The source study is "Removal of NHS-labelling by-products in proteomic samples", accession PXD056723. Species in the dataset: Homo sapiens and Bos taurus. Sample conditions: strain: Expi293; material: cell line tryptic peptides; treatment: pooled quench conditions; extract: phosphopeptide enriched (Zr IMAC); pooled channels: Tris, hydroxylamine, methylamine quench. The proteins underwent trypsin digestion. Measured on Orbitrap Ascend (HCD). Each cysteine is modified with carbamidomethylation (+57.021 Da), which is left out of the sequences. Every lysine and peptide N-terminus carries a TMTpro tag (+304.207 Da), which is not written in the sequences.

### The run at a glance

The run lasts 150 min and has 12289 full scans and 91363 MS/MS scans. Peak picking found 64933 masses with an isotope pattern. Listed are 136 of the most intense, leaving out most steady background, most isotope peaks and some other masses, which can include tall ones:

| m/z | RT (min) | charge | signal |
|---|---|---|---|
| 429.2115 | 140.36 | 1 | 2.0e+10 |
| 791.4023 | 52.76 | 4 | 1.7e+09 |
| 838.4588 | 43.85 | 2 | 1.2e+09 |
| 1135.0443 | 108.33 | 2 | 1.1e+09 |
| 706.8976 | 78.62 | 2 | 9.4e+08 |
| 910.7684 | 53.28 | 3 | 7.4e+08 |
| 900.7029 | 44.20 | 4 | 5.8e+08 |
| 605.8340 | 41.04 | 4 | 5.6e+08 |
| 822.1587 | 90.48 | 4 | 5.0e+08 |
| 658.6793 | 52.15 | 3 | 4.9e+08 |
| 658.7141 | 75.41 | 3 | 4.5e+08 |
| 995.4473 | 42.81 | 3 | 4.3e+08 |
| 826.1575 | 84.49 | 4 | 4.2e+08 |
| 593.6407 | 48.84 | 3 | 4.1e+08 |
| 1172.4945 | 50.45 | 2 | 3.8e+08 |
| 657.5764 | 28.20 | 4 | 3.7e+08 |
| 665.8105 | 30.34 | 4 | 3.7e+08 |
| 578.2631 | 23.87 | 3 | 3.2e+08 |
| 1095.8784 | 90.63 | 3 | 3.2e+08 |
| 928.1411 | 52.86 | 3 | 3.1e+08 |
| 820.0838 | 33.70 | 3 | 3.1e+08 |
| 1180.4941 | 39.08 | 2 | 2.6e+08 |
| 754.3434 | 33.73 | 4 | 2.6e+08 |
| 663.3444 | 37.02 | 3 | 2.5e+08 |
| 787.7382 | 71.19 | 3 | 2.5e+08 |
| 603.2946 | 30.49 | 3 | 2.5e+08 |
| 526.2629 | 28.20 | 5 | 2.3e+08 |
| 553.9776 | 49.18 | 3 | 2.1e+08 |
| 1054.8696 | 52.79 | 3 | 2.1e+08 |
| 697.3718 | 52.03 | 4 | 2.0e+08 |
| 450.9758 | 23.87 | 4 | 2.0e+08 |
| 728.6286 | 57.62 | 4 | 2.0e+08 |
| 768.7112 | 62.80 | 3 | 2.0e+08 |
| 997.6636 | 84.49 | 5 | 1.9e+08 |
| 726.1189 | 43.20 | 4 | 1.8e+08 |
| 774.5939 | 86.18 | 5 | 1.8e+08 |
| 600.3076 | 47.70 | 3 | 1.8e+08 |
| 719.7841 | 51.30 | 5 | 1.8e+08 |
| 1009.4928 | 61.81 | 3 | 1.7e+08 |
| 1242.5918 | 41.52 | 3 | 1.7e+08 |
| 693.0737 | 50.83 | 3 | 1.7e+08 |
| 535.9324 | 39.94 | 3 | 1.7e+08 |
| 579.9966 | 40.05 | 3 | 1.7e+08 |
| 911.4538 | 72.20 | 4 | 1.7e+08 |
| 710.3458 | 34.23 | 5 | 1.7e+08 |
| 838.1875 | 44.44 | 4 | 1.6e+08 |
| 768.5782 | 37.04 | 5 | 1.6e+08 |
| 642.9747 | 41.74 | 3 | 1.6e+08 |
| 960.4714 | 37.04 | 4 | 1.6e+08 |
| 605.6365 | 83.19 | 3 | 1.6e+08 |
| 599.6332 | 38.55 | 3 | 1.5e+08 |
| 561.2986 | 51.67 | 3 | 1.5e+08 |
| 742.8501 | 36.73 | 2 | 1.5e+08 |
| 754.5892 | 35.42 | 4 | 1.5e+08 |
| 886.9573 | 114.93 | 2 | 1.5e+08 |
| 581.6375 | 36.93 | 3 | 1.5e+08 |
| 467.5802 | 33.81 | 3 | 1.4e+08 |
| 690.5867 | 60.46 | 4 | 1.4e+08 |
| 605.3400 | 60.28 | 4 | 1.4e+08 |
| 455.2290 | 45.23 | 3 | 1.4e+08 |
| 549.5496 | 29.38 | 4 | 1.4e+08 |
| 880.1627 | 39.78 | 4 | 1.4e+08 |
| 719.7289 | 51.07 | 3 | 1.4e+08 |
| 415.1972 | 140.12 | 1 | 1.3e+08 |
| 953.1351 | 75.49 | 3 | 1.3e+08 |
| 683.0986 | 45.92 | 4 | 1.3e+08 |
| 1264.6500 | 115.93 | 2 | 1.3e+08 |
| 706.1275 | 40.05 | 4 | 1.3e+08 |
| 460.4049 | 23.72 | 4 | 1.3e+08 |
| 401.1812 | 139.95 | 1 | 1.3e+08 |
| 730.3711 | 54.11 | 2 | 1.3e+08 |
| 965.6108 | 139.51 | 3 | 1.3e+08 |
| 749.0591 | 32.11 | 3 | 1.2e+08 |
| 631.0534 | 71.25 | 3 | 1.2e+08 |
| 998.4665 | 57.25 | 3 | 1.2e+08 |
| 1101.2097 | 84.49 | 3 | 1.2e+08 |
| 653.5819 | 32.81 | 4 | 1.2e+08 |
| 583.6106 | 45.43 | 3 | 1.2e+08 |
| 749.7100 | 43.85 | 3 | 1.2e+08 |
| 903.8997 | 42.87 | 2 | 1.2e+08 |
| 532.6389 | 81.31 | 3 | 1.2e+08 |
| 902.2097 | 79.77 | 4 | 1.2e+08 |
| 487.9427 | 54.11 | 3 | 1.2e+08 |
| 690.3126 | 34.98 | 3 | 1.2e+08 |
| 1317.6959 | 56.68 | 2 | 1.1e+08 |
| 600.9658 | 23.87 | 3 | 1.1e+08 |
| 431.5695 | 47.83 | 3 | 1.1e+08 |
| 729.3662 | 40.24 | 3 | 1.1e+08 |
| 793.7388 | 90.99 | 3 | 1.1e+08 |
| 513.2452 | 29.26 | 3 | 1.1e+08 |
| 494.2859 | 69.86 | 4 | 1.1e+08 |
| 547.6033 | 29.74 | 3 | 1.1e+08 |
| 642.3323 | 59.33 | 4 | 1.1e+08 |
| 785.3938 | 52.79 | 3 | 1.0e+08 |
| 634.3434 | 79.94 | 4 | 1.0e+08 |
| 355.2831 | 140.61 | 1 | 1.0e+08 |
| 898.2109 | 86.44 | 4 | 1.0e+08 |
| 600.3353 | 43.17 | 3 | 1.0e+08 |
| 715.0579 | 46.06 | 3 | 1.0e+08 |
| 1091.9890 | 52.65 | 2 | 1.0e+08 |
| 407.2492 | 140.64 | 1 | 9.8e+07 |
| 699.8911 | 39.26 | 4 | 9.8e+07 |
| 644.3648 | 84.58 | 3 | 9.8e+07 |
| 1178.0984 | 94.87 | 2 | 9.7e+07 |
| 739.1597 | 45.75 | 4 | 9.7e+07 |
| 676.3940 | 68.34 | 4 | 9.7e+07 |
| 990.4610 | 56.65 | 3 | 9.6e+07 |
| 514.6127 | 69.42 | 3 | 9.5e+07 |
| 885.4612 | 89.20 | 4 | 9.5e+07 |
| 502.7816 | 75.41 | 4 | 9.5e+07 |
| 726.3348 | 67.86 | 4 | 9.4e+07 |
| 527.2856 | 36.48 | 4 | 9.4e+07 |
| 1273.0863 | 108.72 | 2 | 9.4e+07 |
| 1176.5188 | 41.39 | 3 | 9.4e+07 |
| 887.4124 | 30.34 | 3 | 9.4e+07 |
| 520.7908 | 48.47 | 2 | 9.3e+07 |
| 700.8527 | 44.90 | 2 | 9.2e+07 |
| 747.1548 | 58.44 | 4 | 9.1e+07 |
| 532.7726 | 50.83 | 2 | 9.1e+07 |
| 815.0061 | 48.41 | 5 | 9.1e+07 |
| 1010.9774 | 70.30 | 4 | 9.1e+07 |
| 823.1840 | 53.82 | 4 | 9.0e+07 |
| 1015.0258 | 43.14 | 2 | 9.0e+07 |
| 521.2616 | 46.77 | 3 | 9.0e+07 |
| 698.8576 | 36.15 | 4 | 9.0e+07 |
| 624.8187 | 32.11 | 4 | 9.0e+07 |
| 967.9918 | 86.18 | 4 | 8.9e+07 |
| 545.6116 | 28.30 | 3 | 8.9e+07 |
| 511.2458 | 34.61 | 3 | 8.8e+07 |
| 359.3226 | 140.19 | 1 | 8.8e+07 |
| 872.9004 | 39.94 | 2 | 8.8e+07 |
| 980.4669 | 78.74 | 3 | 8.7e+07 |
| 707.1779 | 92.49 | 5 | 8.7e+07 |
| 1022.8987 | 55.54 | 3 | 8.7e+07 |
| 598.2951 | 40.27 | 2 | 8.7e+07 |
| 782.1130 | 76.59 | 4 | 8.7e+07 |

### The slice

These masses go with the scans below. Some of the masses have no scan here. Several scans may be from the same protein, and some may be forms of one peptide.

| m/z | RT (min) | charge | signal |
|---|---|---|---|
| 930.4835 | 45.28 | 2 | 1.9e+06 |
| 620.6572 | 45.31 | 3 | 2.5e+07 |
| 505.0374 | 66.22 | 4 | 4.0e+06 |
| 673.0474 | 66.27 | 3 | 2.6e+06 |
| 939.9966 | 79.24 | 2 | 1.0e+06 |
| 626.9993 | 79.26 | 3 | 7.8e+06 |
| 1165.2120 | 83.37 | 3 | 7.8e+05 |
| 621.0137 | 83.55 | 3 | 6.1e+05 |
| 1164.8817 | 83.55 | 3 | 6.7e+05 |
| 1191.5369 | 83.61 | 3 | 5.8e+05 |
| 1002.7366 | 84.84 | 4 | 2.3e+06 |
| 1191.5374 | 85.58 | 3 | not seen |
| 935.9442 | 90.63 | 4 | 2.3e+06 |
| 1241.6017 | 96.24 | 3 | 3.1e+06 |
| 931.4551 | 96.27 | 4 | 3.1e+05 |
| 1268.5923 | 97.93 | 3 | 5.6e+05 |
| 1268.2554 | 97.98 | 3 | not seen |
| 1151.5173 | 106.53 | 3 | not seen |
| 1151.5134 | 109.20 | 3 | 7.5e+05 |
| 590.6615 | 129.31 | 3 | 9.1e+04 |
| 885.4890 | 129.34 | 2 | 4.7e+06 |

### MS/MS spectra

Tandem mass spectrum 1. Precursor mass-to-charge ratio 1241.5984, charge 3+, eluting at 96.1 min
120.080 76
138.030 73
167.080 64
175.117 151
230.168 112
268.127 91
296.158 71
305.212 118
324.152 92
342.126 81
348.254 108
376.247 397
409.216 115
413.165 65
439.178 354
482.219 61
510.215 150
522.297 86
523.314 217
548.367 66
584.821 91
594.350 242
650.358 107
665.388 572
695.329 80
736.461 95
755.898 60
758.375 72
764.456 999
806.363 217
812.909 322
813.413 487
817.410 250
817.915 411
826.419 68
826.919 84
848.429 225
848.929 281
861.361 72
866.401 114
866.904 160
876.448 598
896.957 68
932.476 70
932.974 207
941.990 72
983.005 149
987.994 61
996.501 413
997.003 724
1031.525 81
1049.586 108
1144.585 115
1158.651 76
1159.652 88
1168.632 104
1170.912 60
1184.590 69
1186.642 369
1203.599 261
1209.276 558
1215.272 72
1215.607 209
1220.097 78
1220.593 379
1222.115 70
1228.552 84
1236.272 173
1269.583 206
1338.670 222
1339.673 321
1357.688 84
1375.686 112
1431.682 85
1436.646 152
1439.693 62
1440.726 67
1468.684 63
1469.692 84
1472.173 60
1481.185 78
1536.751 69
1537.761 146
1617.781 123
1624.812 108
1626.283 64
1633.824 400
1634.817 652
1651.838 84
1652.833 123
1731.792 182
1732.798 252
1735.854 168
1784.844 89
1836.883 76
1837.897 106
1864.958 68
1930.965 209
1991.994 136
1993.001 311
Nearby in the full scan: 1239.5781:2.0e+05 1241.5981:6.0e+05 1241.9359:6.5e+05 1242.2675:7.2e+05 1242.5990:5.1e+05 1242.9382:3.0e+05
Possible peptides: {"AFAAVPTSHPPEDAPAQPPTPGPAAS(+79.97)PEQLSFR": 0.99}
From: Protein scribble homolog (SCRIB, Q14160)
Peaks accounted for:
y(1)+: 175.117
y(3)+: 409.216
y(4)+: 522.297
y(5)+: 650.358
y(7)+: 876.448
y(13)+: 1436.646
y(16)+: 1731.792
y(16)++: 866.401
b(1)+: 376.247
b(2)+: 523.314
b(3)+: 594.350
b(4)+: 665.388
b(5)+: 764.456
b(8)+: 1049.586
b(9)+: 1186.642
b(13)+: 1624.812
b(13)++: 812.909
b(14)++: 848.429
b(15)++: 896.957
b(16)++: 932.476
b(17)+: 1991.994
b(17)++: 996.501
y(11)-H3PO4+: 1184.590
y(13)-H3PO4+: 1338.670
y(16)-H3PO4+: 1633.824
y(16)-H3PO4++: 817.410
y(24)-H3PO4++: 1220.097
b(9)-H2O+: 1168.632
b(9)-H2O++: 584.821
b(17)-NH3++: 987.994
a(1)+: 348.254
a(5)+: 736.461
a(9)+: 1158.651
internal PPT: 296.158
internal PPE: 324.152
internal PED: 342.126
internal PEDA: 413.165
internal PPED: 439.178
internal PPEDA: 510.215
Imm-F: 120.080
whole tag: 305.212
b(13)++ 13C: 813.413
y(16)-H3PO4++ 13C: 817.915
b(14)++ 13C: 848.929
y(16)++ 13C: 866.904
b(17)++ 13C: 997.003
a(9)+ 13C: 1159.652
y(13)-H3PO4+ 13C: 1339.673
y(16)-H3PO4+ 13C: 1634.817
y(16)+ 13C: 1732.798
b(17)+ 13C: 1993.001

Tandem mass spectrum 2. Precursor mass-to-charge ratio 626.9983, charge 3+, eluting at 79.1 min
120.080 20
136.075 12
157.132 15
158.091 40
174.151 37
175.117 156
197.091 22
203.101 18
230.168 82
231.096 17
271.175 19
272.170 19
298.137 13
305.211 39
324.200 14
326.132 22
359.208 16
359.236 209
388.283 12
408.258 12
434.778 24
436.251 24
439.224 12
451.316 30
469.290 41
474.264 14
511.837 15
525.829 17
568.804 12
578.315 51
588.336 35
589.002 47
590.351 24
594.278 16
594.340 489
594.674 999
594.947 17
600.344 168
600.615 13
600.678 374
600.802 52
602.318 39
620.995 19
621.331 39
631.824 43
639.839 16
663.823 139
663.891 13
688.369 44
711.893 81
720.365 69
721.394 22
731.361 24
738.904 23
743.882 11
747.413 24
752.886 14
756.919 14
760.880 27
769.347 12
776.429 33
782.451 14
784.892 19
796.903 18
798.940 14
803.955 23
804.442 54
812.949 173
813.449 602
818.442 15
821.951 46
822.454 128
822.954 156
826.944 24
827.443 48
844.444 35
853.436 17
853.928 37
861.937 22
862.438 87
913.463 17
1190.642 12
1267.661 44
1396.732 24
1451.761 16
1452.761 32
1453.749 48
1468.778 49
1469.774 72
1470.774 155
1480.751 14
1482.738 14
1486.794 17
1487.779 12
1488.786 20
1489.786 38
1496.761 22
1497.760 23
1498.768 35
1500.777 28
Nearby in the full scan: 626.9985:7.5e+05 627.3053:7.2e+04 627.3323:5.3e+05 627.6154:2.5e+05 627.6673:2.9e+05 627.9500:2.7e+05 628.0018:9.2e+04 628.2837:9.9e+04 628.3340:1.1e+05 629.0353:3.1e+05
Possible peptides: {"MKS(+79.97)LEQDALR": 0.99}
From: Protein scribble homolog (SCRIB, Q14160)
Peaks accounted for:
y(1)+: 175.117
y(3)+: 359.236
y(4)+: 474.264
y(5)+: 602.318
y(6)+: 731.361
y(7)+: 844.444
b(1)+: 436.251
b(2)++: 434.778
b(7)++: 760.880
y(1)-NH3+: 158.091
y(2)-NH3+: 271.175
y(8)-H3PO4+: 913.463
b(3)-H3PO4++: 469.290
b(4)-H3PO4++: 525.829
b(5)-H3PO4++: 590.351
b(7)-H3PO4++: 711.893
b(8)-H3PO4++: 747.413
b(9)-H3PO4++: 803.955
a(1)+: 408.258
p-H3PO4+++: 594.340
p-H2O+++: 620.995
whole tag: 305.211
p-H3PO4+++ 13C: 594.674
p-H2O+++ 13C: 621.331

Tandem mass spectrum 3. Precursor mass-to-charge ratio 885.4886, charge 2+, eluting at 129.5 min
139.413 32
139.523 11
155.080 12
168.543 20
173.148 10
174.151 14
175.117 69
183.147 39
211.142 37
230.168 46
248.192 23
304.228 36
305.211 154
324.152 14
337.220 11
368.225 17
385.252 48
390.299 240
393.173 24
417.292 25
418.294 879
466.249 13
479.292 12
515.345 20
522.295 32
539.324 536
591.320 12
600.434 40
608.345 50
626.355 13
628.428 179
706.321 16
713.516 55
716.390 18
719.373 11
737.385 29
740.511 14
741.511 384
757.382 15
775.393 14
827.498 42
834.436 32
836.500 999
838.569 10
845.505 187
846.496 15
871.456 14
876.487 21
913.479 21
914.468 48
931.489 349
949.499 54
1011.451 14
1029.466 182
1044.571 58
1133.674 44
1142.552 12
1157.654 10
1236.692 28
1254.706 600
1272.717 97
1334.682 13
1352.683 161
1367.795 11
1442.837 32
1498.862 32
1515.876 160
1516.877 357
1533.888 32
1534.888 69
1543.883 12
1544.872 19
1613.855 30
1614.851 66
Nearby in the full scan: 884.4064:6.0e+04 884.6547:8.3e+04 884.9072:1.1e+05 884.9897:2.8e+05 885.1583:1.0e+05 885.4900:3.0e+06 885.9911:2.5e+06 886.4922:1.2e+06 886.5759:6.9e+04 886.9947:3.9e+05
Possible peptides: {"LPLLPPES(+79.97)PGPLR": 0.99}
From: Protein scribble homolog (SCRIB, Q14160)
Peaks accounted for:
y(1)+: 175.117
y(3)+: 385.252
y(5)+: 539.324
y(6)+: 706.321
y(9)+: 1029.466
y(10)+: 1142.552
y(12)+: 1352.683
b(1)+: 418.294
b(2)+: 515.345
b(3)+: 628.428
b(4)+: 741.511
b(5)+: 838.569
y(3)-NH3+: 368.225
y(5)-NH3+: 522.295
y(6)-H3PO4+: 608.345
y(7)-H3PO4+: 737.385
y(8)-H3PO4+: 834.436
y(9)-H3PO4+: 931.489
y(9)-H2O+: 1011.451
y(9)-H3PO4++: 466.249
y(10)-H3PO4+: 1044.571
y(11)-H3PO4+: 1157.654
y(12)-H3PO4+: 1254.706
y(12)-H2O+: 1334.682
b(8)-H3PO4+: 1133.674
a(1)+: 390.299
a(3)+: 600.434
a(4)+: 713.516
p-H3PO4++: 836.500
p-H2O++: 876.487
internal PG: 155.080
internal PL-CO: 183.147
internal PL: 211.142
internal PPE: 324.152
whole tag: 305.211

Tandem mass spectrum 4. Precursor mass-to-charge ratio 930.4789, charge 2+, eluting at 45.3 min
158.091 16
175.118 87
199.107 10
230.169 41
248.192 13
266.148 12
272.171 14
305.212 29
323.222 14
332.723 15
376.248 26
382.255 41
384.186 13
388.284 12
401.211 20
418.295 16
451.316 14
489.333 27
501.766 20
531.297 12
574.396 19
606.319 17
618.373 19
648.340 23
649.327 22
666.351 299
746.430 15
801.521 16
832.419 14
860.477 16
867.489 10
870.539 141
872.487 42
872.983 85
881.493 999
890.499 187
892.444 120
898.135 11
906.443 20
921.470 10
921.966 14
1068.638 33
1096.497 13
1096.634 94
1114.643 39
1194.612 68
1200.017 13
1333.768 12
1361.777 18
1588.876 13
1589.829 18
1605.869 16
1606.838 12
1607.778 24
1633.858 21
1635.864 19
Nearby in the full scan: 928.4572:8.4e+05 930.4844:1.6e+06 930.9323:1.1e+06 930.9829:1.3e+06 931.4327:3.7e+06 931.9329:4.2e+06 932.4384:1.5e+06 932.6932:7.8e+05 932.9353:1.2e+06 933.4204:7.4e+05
Possible peptides: {"LRVQS(+79.97)PEPPAPER": 0.99}
From: Protein scribble homolog (SCRIB, Q14160)
Peaks accounted for:
y(1)+: 175.118
y(3)+: 401.211
y(6)+: 666.351
y(8)+: 892.444
b(1)+: 418.295
b(2)+: 574.396
b(4)+: 801.521
b(7)+: 1194.612
y(1)-NH3+: 158.091
y(3)-NH3+: 384.186
y(6)-H2O+: 648.340
y(6)-NH3+: 649.327
b(5)-H3PO4+: 870.539
b(7)-H3PO4+: 1096.634
b(10)-H3PO4+: 1361.777
p-H3PO4++: 881.493
p-H2O++: 921.470
p-NH3++: 921.966
internal PPA: 266.148
whole tag: 305.212

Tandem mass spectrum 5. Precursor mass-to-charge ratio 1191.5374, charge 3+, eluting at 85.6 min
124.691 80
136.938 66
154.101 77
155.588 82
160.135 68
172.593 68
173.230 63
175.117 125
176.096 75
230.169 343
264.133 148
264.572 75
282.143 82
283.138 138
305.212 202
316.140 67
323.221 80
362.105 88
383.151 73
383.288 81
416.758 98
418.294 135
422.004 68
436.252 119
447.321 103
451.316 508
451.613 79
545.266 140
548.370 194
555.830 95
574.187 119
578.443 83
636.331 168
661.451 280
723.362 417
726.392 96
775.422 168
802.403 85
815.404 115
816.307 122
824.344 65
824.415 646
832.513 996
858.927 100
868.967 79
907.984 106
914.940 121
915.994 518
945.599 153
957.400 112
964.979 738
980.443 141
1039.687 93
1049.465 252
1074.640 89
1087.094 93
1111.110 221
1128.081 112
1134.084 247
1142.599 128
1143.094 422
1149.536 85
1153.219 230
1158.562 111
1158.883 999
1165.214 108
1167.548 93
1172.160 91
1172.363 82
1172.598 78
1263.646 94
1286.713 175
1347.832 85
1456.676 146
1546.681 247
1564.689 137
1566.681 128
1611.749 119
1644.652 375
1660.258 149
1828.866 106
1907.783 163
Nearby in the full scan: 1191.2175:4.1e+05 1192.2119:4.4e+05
Possible peptides: {"MAESPCS(+79.97)PSGQQPPSPPS(+79.97)PDELPANVK": 0.80, "MAESPCSPS(+79.97)GQQPPSPPS(+79.97)PDELPANVK": 0.05}
From: Protein scribble homolog (SCRIB, Q14160)
Peaks accounted for, taking the likeliest candidate:
y(1)+: 451.316
y(5)+: 832.513
y(5)++: 416.758
y(6)+: 945.599
y(7)+: 1074.640
y(9)+: 1286.713
y(12)++: 824.415
y(15)++: 964.979
b(1)+: 436.252
b(3)+: 636.331
b(4)+: 723.362
b(6)+: 980.443
b(12)+: 1644.652
y(12)-H3PO4++: 775.422
y(12)-H2O++: 815.404
y(13)-H2O++: 858.927
y(15)-H3PO4++: 915.994
b(5)-H2O+: 802.403
b(7)-H3PO4+: 1049.465
b(12)-H3PO4+: 1546.681
b(15)-H2O+: 1907.783
p-H3PO4+++: 1158.883
internal PPS-H2O: 264.133
internal PPS: 282.143
internal PAN: 283.138
internal PPS(+79.97): 362.105
internal PPS(+79.97)PD: 574.187
whole tag: 305.212

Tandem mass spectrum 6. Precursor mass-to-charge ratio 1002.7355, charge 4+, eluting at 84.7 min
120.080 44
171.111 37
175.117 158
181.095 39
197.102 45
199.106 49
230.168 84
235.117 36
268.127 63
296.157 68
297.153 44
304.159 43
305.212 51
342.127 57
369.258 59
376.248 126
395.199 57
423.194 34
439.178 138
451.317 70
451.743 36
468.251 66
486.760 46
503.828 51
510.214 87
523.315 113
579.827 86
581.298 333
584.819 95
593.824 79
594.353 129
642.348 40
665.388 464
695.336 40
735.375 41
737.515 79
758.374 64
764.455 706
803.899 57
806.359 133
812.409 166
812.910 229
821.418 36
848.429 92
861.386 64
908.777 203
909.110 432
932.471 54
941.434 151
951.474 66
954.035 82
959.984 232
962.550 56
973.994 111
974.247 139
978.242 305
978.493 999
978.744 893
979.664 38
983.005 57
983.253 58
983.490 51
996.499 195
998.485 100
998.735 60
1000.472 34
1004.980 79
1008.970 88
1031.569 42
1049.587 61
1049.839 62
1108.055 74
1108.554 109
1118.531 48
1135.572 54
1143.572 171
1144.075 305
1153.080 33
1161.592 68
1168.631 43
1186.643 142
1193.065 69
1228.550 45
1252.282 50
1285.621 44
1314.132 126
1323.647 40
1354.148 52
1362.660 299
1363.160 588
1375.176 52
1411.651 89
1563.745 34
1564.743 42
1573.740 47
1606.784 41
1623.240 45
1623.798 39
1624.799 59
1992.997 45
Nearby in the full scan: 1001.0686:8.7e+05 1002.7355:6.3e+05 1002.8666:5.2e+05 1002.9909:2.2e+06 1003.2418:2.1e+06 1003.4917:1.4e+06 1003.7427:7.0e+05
Compared with scan 1, this peptide measures about 285.14 Da heavier. Shared peaks include scan 1's b(5)+, b(8)+, b(9)+, b(13)++, b(14)++, b(16)++, b(17)++ and y(1)+. Moved by the same mass, divided by the ion's charge: scan 1's y(7)+ to 1161.592 (y(9)+ here), y(16)++ to 1008.970 (y(18)++ here).
Possible peptides: {"AFAAVPTSHPPEDAPAQPPTPGPAAS(+79.97)PEQLSFRER": 0.99}
From: Protein scribble homolog (SCRIB, Q14160)
Peaks accounted for:
y(1)+: 175.117
y(2)+: 304.159
y(7)++: 468.251
y(9)+: 1161.592
y(9)++: 581.298
y(18)++: 1008.970
y(26)++: 1411.651
y(26)+++: 941.434
b(1)+: 376.248
b(2)+: 523.315
b(3)+: 594.353
b(4)+: 665.388
b(5)+: 764.455
b(7)+: 962.550
b(8)+: 1049.587
b(9)+: 1186.643
b(9)++: 593.824
b(10)++: 642.348
b(13)++: 812.910
b(14)++: 848.429
b(16)++: 932.471
b(17)++: 996.499
b(20)++: 1144.075
y(9)-H2O+: 1143.572
y(13)-H3PO4++: 735.375
y(15)-H3PO4+: 1623.798
y(15)-H3PO4++: 812.409
y(18)-H3PO4++: 959.984
y(21)-H3PO4++: 1108.055
y(25)-H3PO4++: 1314.132
y(26)-H3PO4++: 1362.660
y(30)-H3PO4++: 1573.740
b(8)-H2O+: 1031.569
b(9)-H2O+: 1168.631
b(9)-H2O++: 584.819
b(13)-H2O++: 803.899
b(20)-NH3++: 1135.572
b(26)-H3PO4++: 1375.176
p-H3PO4++++: 978.242
p-NH3++++: 998.485
internal AV: 171.111
internal PT-H2O: 181.095
internal PT: 199.106
internal HP: 235.117
internal PPT: 296.157
internal PAQ: 297.153
internal PED: 342.127
internal PTSH: 423.194
internal PPED: 439.178
internal PPEDA: 510.214
Imm-F: 120.080
whole tag: 305.212
p-H3PO4++++ 13C: 978.493
p-H3PO4++++ 13C2: 978.744
p-NH3++++ 13C: 998.735
y(21)-H3PO4++ 13C: 1108.554
y(26)-H3PO4++ 13C: 1363.160
y(15)-H3PO4+ 13C: 1624.799

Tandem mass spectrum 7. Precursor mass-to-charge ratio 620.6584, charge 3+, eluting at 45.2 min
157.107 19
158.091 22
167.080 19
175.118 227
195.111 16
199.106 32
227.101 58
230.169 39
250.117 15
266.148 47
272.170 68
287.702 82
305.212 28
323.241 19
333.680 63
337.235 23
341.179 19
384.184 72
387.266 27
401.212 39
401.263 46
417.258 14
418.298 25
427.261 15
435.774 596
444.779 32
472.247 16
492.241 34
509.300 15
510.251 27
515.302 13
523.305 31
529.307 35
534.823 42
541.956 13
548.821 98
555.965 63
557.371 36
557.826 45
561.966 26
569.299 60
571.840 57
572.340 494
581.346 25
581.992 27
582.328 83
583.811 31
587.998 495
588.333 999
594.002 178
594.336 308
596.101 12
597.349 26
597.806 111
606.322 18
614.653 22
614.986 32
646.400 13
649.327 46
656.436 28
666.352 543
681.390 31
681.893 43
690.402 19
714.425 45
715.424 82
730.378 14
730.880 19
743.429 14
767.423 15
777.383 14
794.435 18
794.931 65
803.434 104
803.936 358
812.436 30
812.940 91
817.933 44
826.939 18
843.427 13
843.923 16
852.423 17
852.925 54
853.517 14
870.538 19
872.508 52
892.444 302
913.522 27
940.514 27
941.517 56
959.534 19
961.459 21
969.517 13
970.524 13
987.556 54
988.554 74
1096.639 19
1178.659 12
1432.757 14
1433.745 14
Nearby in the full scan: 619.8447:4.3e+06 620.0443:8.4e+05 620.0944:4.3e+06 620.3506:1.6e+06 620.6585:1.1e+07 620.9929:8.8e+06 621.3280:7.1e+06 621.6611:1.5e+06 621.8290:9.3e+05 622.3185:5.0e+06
Same neutral mass as scan 4, in a different charge state and at about the same time. The peaks in common include that scan's b(1)+, y(1)+, y(3)+, y(6)+ and y(8)+.
Possible peptides: {"LRVQS(+79.97)PEPPAPER": 0.99}
From: Protein scribble homolog (SCRIB, Q14160)
Peaks accounted for:
y(1)+: 175.118
y(3)+: 401.212
y(4)+: 472.247
y(5)+: 569.299
y(6)+: 666.352
y(6)++: 333.680
y(8)+: 892.444
b(1)+: 418.298
b(2)++: 287.702
b(3)++: 337.235
b(4)++: 401.263
b(7)++: 597.806
b(10)++: 730.378
b(12)++: 843.427
y(1)-H2O+: 157.107
y(1)-NH3+: 158.091
y(3)-NH3+: 384.184
y(6)-NH3+: 649.327
y(7)-H2O+: 777.383
y(9)-H3PO4+: 961.459
b(2)-NH3+: 557.371
b(3)-NH3+: 656.436
b(5)-H3PO4+: 870.538
b(5)-H3PO4++: 435.774
b(7)-H3PO4+: 1096.639
b(7)-H3PO4++: 548.821
b(8)-H3PO4++: 597.349
b(10)-H3PO4++: 681.390
b(12)-H3PO4++: 794.435
p-H3PO4+++: 587.998
p-H2O+++: 614.653
p-NH3+++: 614.986
internal PP: 195.111
internal PE-CO: 199.106
internal PE: 227.101
internal PPA: 266.148
internal PEPPA: 492.241
whole tag: 305.212
p-H3PO4+++ 13C: 588.333
b(10)-H3PO4++ 13C: 681.893
b(10)++ 13C: 730.880
b(12)++ 13C: 843.923

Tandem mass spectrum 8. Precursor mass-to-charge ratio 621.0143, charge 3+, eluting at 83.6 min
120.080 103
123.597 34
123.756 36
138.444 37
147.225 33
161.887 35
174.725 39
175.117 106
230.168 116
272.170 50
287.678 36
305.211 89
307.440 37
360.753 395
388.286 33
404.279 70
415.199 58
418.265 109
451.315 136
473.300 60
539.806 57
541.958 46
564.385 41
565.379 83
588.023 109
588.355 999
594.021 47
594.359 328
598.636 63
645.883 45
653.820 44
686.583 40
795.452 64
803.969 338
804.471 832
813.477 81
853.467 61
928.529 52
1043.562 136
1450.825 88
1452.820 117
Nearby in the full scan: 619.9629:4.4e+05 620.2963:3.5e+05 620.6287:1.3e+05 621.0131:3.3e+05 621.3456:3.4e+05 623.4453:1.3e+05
Possible peptides: {"VS(+79.97)LVGADDLRK": 0.99}
From: Protein scribble homolog (SCRIB, Q14160)
Peaks accounted for:
y(1)+: 451.315
y(3)++: 360.753
y(4)++: 418.265
y(7)++: 539.806
y(9)++: 645.883
b(1)+: 404.279
b(2)-H3PO4+: 473.300
b(7)-H3PO4+: 928.529
b(8)-H3PO4+: 1043.562
p-H3PO4+++: 588.355
whole tag: 305.211

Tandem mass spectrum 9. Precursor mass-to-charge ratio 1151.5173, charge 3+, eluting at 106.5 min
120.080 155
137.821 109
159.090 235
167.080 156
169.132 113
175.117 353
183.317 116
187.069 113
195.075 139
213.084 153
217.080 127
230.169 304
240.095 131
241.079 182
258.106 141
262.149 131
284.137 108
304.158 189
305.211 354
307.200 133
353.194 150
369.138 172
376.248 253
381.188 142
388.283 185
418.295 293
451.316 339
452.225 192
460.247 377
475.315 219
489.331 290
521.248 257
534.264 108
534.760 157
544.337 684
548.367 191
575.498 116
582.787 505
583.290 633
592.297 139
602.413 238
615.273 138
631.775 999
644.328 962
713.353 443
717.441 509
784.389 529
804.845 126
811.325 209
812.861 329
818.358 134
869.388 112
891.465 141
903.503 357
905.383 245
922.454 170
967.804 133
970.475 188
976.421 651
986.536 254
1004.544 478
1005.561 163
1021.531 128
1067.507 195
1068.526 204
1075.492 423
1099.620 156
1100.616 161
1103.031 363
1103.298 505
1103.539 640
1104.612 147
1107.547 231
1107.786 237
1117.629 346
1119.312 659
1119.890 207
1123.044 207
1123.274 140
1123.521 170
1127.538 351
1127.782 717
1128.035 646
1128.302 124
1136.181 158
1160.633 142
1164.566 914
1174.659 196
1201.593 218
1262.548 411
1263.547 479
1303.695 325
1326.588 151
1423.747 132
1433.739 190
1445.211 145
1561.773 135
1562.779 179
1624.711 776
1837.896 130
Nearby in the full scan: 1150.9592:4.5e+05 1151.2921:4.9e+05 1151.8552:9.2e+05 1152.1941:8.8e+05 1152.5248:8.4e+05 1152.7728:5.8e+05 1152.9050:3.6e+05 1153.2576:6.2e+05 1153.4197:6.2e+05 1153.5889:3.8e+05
Possible peptides: {"LALDGETLGEEEQEDEQPPWAS(+79.97)PSPTSR": 0.90, "LALDGETLGEEEQEDEQPPWASPS(+79.97)PTSR": 0.05}
From: Protein scribble homolog (SCRIB, Q14160)
Peaks accounted for, taking the likeliest candidate:
y(1)+: 175.117
y(2)+: 262.149
y(4)+: 460.247
y(6)+: 644.328
y(7)+: 811.325
y(11)+: 1262.548
y(11)++: 631.775
b(1)+: 418.295
b(2)+: 489.331
b(3)+: 602.413
b(4)+: 717.441
b(6)+: 903.503
b(7)+: 1004.544
b(8)+: 1117.629
b(9)+: 1174.659
b(10)+: 1303.695
b(12)+: 1561.773
y(7)-H3PO4+: 713.353
y(8)-H3PO4+: 784.389
y(9)-H3PO4+: 970.475
y(10)-H3PO4+: 1067.507
y(10)-H3PO4++: 534.264
y(11)-H3PO4+: 1164.566
y(11)-H3PO4++: 582.787
b(7)-H2O+: 986.536
b(8)-H2O+: 1099.620
internal PPW: 381.188
internal PPWA: 452.225
Imm-W: 159.090
whole tag: 305.211
y(11)-H3PO4++ 13C: 583.290
b(8)-H2O+ 13C: 1100.616
y(11)+ 13C: 1263.547
b(12)+ 13C: 1562.779

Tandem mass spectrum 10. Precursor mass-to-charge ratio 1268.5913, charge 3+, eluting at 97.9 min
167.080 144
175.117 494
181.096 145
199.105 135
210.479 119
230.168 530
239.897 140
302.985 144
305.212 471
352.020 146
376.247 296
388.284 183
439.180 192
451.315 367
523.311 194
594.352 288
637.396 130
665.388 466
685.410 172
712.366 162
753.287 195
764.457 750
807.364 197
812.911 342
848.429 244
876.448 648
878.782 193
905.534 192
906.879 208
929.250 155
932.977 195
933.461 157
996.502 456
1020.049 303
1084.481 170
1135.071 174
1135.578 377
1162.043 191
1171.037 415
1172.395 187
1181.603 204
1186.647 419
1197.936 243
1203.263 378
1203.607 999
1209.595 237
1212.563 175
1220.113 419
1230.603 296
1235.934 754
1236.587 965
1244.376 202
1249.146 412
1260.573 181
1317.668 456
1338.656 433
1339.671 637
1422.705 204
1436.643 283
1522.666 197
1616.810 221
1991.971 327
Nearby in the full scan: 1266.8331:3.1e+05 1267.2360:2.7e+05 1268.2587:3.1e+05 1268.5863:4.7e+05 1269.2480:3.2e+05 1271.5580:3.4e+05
Possible peptides: {"AFAAVPTSHPPEDAPAQPPT(+79.97)PGPAAS(+79.97)PEQLSFR picked at isotope +1": 0.90}
From: Protein scribble homolog (SCRIB, Q14160)
Peaks accounted for:
y(1)+: 175.117
y(7)+: 876.448
y(13)+: 1436.643
b(1)+: 376.247
b(2)+: 523.311
b(3)+: 594.352
b(4)+: 665.388
b(5)+: 764.457
b(9)+: 1186.647
b(13)++: 812.911
b(14)++: 848.429
b(17)++: 996.502
y(13)-H3PO4+: 1338.656
b(20)-H3PO4++: 1135.071
a(4)+: 637.396
internal PPED: 439.180
whole tag: 305.212
b(20)-H3PO4++ 13C: 1135.578
y(13)-H3PO4+ 13C: 1339.671

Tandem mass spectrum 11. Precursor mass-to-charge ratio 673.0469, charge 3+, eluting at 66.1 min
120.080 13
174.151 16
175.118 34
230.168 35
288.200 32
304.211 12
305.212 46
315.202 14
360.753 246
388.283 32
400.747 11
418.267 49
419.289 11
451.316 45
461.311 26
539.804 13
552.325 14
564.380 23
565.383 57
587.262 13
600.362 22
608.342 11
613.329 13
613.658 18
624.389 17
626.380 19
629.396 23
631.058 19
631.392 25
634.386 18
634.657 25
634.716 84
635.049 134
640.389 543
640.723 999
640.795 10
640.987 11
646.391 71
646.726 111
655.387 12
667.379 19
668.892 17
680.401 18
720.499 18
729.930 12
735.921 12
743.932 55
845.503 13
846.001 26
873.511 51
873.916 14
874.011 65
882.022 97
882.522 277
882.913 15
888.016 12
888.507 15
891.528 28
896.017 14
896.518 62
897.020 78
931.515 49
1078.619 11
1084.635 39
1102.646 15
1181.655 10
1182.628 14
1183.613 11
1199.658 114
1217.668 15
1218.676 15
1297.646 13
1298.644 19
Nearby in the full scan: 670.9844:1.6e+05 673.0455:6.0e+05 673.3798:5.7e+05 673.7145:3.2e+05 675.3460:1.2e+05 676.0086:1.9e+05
Relative to scan 8, the neutral mass is about 156.10 Da heavier. Shared peaks include scan 8's y(1)+, y(3)++, y(4)++ and y(7)++.
Possible peptides: {"RVS(+79.97)LVGADDLRK": 0.99}
From: Protein scribble homolog (SCRIB, Q14160)
Peaks accounted for:
y(1)+: 451.316
y(2)++: 304.211
y(3)+: 720.499
y(3)++: 360.753
y(4)++: 418.267
y(7)+: 1078.619
y(7)++: 539.804
b(1)+: 461.311
b(9)+: 1297.646
y(10)-H3PO4++: 680.401
y(11)-H3PO4++: 729.930
b(3)-H3PO4+: 629.396
b(3)-H3PO4++: 315.202
b(8)-H3PO4+: 1084.635
b(9)-H3PO4+: 1199.658
p-H3PO4+++: 640.389
p-NH3+++: 667.379
whole tag: 305.212
p-H3PO4+++ 13C: 640.723
b(9)+ 13C: 1298.644

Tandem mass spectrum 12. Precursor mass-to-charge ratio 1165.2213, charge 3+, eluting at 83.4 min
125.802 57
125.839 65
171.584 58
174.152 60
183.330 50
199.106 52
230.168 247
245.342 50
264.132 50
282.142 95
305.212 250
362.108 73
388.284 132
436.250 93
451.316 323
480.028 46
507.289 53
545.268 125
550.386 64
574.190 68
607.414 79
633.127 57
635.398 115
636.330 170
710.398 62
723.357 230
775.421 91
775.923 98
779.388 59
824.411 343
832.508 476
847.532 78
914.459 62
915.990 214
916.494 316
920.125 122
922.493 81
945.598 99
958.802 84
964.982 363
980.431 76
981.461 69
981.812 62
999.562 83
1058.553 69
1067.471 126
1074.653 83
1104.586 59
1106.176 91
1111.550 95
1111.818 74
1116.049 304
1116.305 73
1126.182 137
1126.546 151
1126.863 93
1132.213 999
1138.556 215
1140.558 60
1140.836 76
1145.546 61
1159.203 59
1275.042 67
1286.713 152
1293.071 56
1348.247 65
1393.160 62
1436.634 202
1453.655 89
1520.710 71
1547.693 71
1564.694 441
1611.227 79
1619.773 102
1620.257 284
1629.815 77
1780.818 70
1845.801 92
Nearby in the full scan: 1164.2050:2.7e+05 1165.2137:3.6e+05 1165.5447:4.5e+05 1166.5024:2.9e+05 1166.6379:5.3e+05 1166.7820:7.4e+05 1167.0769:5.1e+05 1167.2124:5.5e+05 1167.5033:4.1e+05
Possible peptides: {"MAESPCSPSGQQPPSPPS(+79.97)PDELPANVK picked at isotope +1": 0.95}
From: Protein scribble homolog (SCRIB, Q14160)
Peaks accounted for:
y(1)+: 451.316
y(2)+: 550.386
y(5)+: 832.508
y(6)+: 945.598
y(7)+: 1074.653
y(9)+: 1286.713
y(12)++: 824.411
y(15)++: 964.982
b(1)+: 436.250
b(2)+: 507.289
b(3)+: 636.330
b(4)+: 723.357
b(6)+: 980.431
b(7)+: 1067.471
b(11)+: 1436.634
b(12)+: 1564.694
b(15)+: 1845.801
y(12)-H2O+: 1629.815
y(12)-H3PO4++: 775.421
y(15)-H3PO4++: 915.990
y(26)-NH3++: 1520.710
p-H3PO4+++: 1132.213
p-NH3+++: 1159.203
internal PPS-H2O: 264.132
internal PPS: 282.142
internal PPS(+79.97): 362.108
internal PPS(+79.97)PD: 574.190
whole tag: 305.212
y(12)-H3PO4++ 13C: 775.923
y(15)-H3PO4++ 13C: 916.494

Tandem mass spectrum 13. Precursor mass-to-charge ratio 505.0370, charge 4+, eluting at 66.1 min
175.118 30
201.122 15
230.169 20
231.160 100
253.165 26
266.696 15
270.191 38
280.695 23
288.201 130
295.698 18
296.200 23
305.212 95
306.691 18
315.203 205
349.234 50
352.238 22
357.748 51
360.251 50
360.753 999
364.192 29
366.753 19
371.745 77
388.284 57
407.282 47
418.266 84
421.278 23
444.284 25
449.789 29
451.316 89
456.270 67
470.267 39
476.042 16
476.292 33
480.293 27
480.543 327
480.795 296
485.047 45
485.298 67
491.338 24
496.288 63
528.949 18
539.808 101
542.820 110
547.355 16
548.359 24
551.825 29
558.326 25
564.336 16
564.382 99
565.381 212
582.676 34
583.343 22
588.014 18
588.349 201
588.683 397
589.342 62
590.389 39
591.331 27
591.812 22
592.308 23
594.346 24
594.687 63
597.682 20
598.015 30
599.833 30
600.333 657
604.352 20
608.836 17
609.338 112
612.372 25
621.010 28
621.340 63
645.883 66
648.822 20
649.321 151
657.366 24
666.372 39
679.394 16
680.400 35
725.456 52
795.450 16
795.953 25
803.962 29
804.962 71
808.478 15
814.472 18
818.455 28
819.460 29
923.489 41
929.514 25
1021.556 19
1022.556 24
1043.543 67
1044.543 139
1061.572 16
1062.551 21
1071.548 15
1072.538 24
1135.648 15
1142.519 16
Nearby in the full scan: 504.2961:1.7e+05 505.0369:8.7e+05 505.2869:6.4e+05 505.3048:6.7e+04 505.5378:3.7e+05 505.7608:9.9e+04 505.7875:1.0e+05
The same neutral mass as scan 11, at another charge and at about the same time. Shared peaks include that scan's y(1)+, y(3)++, y(4)++ and y(7)++.
Possible peptides: {"RVS(+79.97)LVGADDLRK": 0.99}
From: Protein scribble homolog (SCRIB, Q14160)
Peaks accounted for:
y(1)+: 451.316
y(3)++: 360.753
y(4)++: 418.266
y(7)++: 539.808
y(8)++: 589.342
y(9)++: 645.883
b(1)++: 231.160
b(2)++: 280.695
b(3)++: 364.192
b(5)++: 470.267
b(8)++: 591.812
b(9)++: 649.321
y(2)-NH3+: 590.389
y(2)-NH3++: 295.698
y(3)-NH3++: 352.238
y(7)-NH3+: 1061.572
y(10)-H3PO4++: 680.400
b(3)-H3PO4++: 315.203
b(4)-H3PO4++: 371.745
b(5)-H3PO4++: 421.278
b(6)-H3PO4++: 449.789
b(8)-H3PO4++: 542.820
b(9)-H3PO4++: 600.333
p-H3PO4++++: 480.543
internal LR: 270.191
whole tag: 305.212
p-H3PO4++++ 13C: 480.795
b(8)++ 13C: 592.308

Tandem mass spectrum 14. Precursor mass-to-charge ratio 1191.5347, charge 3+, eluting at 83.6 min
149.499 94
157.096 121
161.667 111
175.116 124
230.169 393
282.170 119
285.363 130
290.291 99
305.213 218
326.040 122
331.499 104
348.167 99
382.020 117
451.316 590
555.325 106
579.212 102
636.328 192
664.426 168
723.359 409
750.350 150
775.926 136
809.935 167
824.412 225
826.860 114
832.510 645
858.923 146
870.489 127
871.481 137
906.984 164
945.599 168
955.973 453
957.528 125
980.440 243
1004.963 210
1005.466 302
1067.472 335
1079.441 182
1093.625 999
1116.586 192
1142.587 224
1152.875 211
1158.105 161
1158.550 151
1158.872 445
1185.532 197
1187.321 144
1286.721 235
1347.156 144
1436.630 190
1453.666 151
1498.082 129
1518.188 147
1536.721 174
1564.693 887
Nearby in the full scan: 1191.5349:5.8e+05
Possible peptides: {"MAESPCSPSGQQPPS(+79.97)PPS(+79.97)PDELPANVK": 0.99}
From: Protein scribble homolog (SCRIB, Q14160)
Peaks accounted for:
y(1)+: 451.316
y(3)+: 664.426
y(5)+: 832.510
y(6)+: 945.599
y(9)+: 1286.721
y(12)++: 824.412
y(15)++: 1004.963
b(3)+: 636.328
b(4)+: 723.359
b(6)+: 980.440
b(7)+: 1067.472
b(11)+: 1436.630
b(12)+: 1564.693
y(13)-H3PO4++: 858.923
y(15)-H3PO4++: 955.973
p-H3PO4+++: 1158.872
p-H2O+++: 1185.532
whole tag: 305.213
y(15)++ 13C: 1005.466

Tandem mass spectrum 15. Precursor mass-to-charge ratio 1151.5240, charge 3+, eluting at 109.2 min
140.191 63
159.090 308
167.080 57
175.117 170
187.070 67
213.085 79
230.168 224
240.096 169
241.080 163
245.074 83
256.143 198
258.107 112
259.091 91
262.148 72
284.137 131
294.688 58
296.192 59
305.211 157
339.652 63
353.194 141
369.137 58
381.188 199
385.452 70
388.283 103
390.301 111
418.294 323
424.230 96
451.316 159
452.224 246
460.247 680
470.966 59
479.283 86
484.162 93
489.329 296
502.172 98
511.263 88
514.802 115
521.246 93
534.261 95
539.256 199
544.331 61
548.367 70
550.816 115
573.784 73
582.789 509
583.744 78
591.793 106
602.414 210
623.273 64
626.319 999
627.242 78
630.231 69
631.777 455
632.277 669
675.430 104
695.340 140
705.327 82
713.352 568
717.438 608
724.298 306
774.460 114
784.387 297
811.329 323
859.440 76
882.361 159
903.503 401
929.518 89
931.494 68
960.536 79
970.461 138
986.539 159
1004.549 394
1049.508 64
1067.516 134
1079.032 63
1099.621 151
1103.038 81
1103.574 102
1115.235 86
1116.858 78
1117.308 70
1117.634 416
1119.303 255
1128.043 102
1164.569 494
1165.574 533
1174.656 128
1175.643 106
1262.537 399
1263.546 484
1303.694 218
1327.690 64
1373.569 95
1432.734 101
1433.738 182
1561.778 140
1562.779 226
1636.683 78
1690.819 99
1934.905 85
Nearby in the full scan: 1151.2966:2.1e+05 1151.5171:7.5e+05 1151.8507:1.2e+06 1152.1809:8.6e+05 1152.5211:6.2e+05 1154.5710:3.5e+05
The same precursor as scan 9, but 3 min later. A modification may sit on another residue here, which would move the fragments between the two sites. Shared peaks include scan 9's b(10)+, b(12)+, y(1)+, y(2)+, y(4)+, y(7)+, y(11)+ and y(11)++.
Possible peptides: {"LALDGETLGEEEQEDEQPPWASPS(+79.97)PTSR": 0.99}
From: Protein scribble homolog (SCRIB, Q14160)
Peaks accounted for:
y(1)+: 175.117
y(2)+: 262.148
y(4)+: 460.247
y(5)+: 627.242
y(6)+: 724.298
y(7)+: 811.329
y(8)+: 882.361
y(11)+: 1262.537
y(11)++: 631.777
b(1)+: 418.294
b(2)+: 489.329
b(3)+: 602.414
b(4)+: 717.438
b(5)+: 774.460
b(6)+: 903.503
b(7)+: 1004.549
b(8)+: 1117.634
b(9)+: 1174.656
b(10)+: 1303.694
b(11)+: 1432.734
b(12)+: 1561.778
y(6)-H3PO4+: 626.319
y(7)-H3PO4+: 713.352
y(8)-H3PO4+: 784.387
y(9)-H3PO4+: 970.461
y(10)-H3PO4+: 1067.516
y(10)-H3PO4++: 534.261
y(11)-H3PO4+: 1164.569
y(11)-H3PO4++: 582.789
y(12)-NH3+: 1373.569
b(7)-H2O+: 986.539
b(8)-H2O+: 1099.621
a(1)+: 390.301
internal GE: 187.070
internal EQ-H2O: 240.096
internal EE-H2O: 241.080
internal ED: 245.074
internal PW-CO: 256.143
internal EQ: 258.107
internal EE: 259.091
internal PW: 284.137
internal PPW: 381.188
internal PPWA: 452.224
internal EQED: 502.172
internal PPWAS: 539.256
Imm-W: 159.090
whole tag: 305.211
y(11)++ 13C: 632.277
y(11)-H3PO4+ 13C: 1165.574
y(11)+ 13C: 1263.546
b(12)+ 13C: 1562.779

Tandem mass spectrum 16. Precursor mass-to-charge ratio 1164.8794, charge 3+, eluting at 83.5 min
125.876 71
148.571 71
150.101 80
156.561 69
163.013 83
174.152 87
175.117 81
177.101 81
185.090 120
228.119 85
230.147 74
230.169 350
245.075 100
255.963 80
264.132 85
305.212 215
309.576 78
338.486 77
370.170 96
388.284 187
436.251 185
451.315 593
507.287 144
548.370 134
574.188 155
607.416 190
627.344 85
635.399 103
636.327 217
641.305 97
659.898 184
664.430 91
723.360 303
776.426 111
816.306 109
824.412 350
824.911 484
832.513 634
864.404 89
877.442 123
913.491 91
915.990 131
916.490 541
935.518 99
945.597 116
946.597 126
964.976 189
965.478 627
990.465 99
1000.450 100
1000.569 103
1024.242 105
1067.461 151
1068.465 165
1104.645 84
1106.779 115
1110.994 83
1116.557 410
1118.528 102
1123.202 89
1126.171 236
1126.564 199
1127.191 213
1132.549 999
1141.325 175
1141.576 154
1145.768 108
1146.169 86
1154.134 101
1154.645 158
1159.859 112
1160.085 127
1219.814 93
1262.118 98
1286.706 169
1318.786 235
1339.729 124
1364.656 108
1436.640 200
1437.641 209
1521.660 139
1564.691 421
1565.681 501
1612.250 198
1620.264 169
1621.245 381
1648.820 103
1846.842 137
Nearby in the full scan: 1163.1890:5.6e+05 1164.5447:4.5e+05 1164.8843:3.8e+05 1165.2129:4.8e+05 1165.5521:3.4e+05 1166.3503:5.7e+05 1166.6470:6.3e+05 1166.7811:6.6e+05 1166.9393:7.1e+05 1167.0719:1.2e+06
Compared with scan 14, this peptide measures about 79.97 Da lighter. Recurring here: that scan's b(11)+, b(12)+, y(1)+, y(3)+, y(5)+, y(6)+, y(9)+ and y(12)++. Shifted by that mass, divided by the ion's charge: scan 14's y(15)++ to 964.976.
Possible peptides: {"MAESPCSPSGQQPPSPPS(+79.97)PDELPANVK": 0.90, "MAESPCSPSGQQPPS(+79.97)PPSPDELPANVK": 0.05}
From: Protein scribble homolog (SCRIB, Q14160)
Peaks accounted for, taking the likeliest candidate:
y(1)+: 451.315
y(3)+: 664.430
y(5)+: 832.513
y(6)+: 945.597
y(9)+: 1286.706
y(12)++: 824.412
y(15)++: 964.976
b(1)+: 436.251
b(2)+: 507.287
b(3)+: 636.327
b(4)+: 723.360
b(7)+: 1067.461
b(11)+: 1436.640
b(12)+: 1564.691
y(15)-H3PO4++: 915.990
internal PSGQ: 370.170
internal PPS(+79.97)PD: 574.188
whole tag: 305.212
y(12)++ 13C: 824.911
y(6)+ 13C: 946.597
b(7)+ 13C: 1068.465
b(11)+ 13C: 1437.641
b(12)+ 13C: 1565.681

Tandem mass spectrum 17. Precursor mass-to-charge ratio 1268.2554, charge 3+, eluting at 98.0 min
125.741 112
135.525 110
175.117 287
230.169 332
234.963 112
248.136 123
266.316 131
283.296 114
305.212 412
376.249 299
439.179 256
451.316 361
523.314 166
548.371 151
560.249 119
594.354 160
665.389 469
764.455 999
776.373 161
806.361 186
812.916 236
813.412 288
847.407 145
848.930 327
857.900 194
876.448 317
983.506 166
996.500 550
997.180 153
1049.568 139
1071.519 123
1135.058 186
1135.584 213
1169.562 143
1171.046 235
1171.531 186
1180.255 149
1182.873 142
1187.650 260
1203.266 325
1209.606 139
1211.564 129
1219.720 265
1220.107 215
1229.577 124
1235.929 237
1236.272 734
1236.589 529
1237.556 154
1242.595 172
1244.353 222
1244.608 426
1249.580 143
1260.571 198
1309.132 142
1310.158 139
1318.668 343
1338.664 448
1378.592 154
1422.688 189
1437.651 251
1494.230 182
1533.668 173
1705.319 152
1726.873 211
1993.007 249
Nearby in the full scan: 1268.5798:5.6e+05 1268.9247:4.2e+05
Compared with scan 1, the neutral mass is about 79.97 Da heavier. Shared peaks include scan 1's b(2)+, b(3)+, b(4)+, b(5)+, b(13)++, b(17)++, y(1)+ and y(7)+.
Possible peptides: {"AFAAVPTSHPPEDAPAQPPT(+79.97)PGPAAS(+79.97)PEQLSFR": 0.70, "AFAAVPTS(+79.97)HPPEDAPAQPPTPGPAAS(+79.97)PEQLSFR": 0.10}
From: Protein scribble homolog (SCRIB, Q14160)
Peaks accounted for, taking the likeliest candidate:
y(1)+: 175.117
y(7)+: 876.448
b(1)+: 376.249
b(2)+: 523.314
b(3)+: 594.354
b(4)+: 665.389
b(5)+: 764.455
b(13)++: 812.916
b(17)++: 996.500
y(13)-H3PO4+: 1338.664
y(23)-H3PO4++: 1211.564
b(20)-H3PO4++: 1135.058
internal PPED: 439.179
whole tag: 305.212
b(13)++ 13C: 813.412

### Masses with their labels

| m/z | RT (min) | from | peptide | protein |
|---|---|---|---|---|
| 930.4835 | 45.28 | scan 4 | LRVQS(+79.97)PEPPAPER | SCRIB |
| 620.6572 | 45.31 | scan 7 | LRVQS(+79.97)PEPPAPER | SCRIB |
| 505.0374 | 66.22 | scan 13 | RVS(+79.97)LVGADDLRK | SCRIB |
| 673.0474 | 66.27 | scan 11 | RVS(+79.97)LVGADDLRK | SCRIB |
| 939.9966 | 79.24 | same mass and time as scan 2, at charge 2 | MKS(+79.97)LEQDALR | SCRIB |
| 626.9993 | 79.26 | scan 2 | MKS(+79.97)LEQDALR | SCRIB |
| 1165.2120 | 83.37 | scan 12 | MAESPCSPSGQQPPSPPS(+79.97)PDELPANVK picked at isotope +1 | SCRIB |
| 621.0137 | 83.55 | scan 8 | VS(+79.97)LVGADDLRK | SCRIB |
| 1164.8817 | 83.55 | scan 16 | MAESPCSPSGQQPPSPPS(+79.97)PDELPANVK (site uncertain) | SCRIB |
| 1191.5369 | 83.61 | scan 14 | MAESPCSPSGQQPPS(+79.97)PPS(+79.97)PDELPANVK | SCRIB |
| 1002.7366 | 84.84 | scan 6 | AFAAVPTSHPPEDAPAQPPTPGPAAS(+79.97)PEQLSFRER | SCRIB |
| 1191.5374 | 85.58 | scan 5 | MAESPCS(+79.97)PSGQQPPSPPS(+79.97)PDELPANVK (site uncertain) | SCRIB |
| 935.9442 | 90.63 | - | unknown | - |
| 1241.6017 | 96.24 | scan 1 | AFAAVPTSHPPEDAPAQPPTPGPAAS(+79.97)PEQLSFR | SCRIB |
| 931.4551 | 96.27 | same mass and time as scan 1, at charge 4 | AFAAVPTSHPPEDAPAQPPTPGPAAS(+79.97)PEQLSFR | SCRIB |
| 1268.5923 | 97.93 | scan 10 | AFAAVPTSHPPEDAPAQPPT(+79.97)PGPAAS(+79.97)PEQLSFR picked at isotope +1 | SCRIB |
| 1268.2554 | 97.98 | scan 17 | AFAAVPTSHPPEDAPAQPPT(+79.97)PGPAAS(+79.97)PEQLSFR (site uncertain) | SCRIB |
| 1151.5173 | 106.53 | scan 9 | LALDGETLGEEEQEDEQPPWAS(+79.97)PSPTSR (site uncertain) | SCRIB |
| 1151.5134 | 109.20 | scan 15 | LALDGETLGEEEQEDEQPPWASPS(+79.97)PTSR | SCRIB |
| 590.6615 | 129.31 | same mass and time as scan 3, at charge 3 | LPLLPPES(+79.97)PGPLR | SCRIB |
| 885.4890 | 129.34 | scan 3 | LPLLPPES(+79.97)PGPLR | SCRIB |

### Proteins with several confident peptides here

- Scans 1, 2, 3, 4, 5, 6, 7, 8, 9, 10, 11, 12, 13, 14, 15, 16 and 17: 9 peptides of Protein scribble homolog (SCRIB, Q14160). These scans cover residues 846-858, 1292-1318, 1323-1357, 1376-1387, 1416-1443, 1471-1483 and 1506-1515 of its 1655 residues.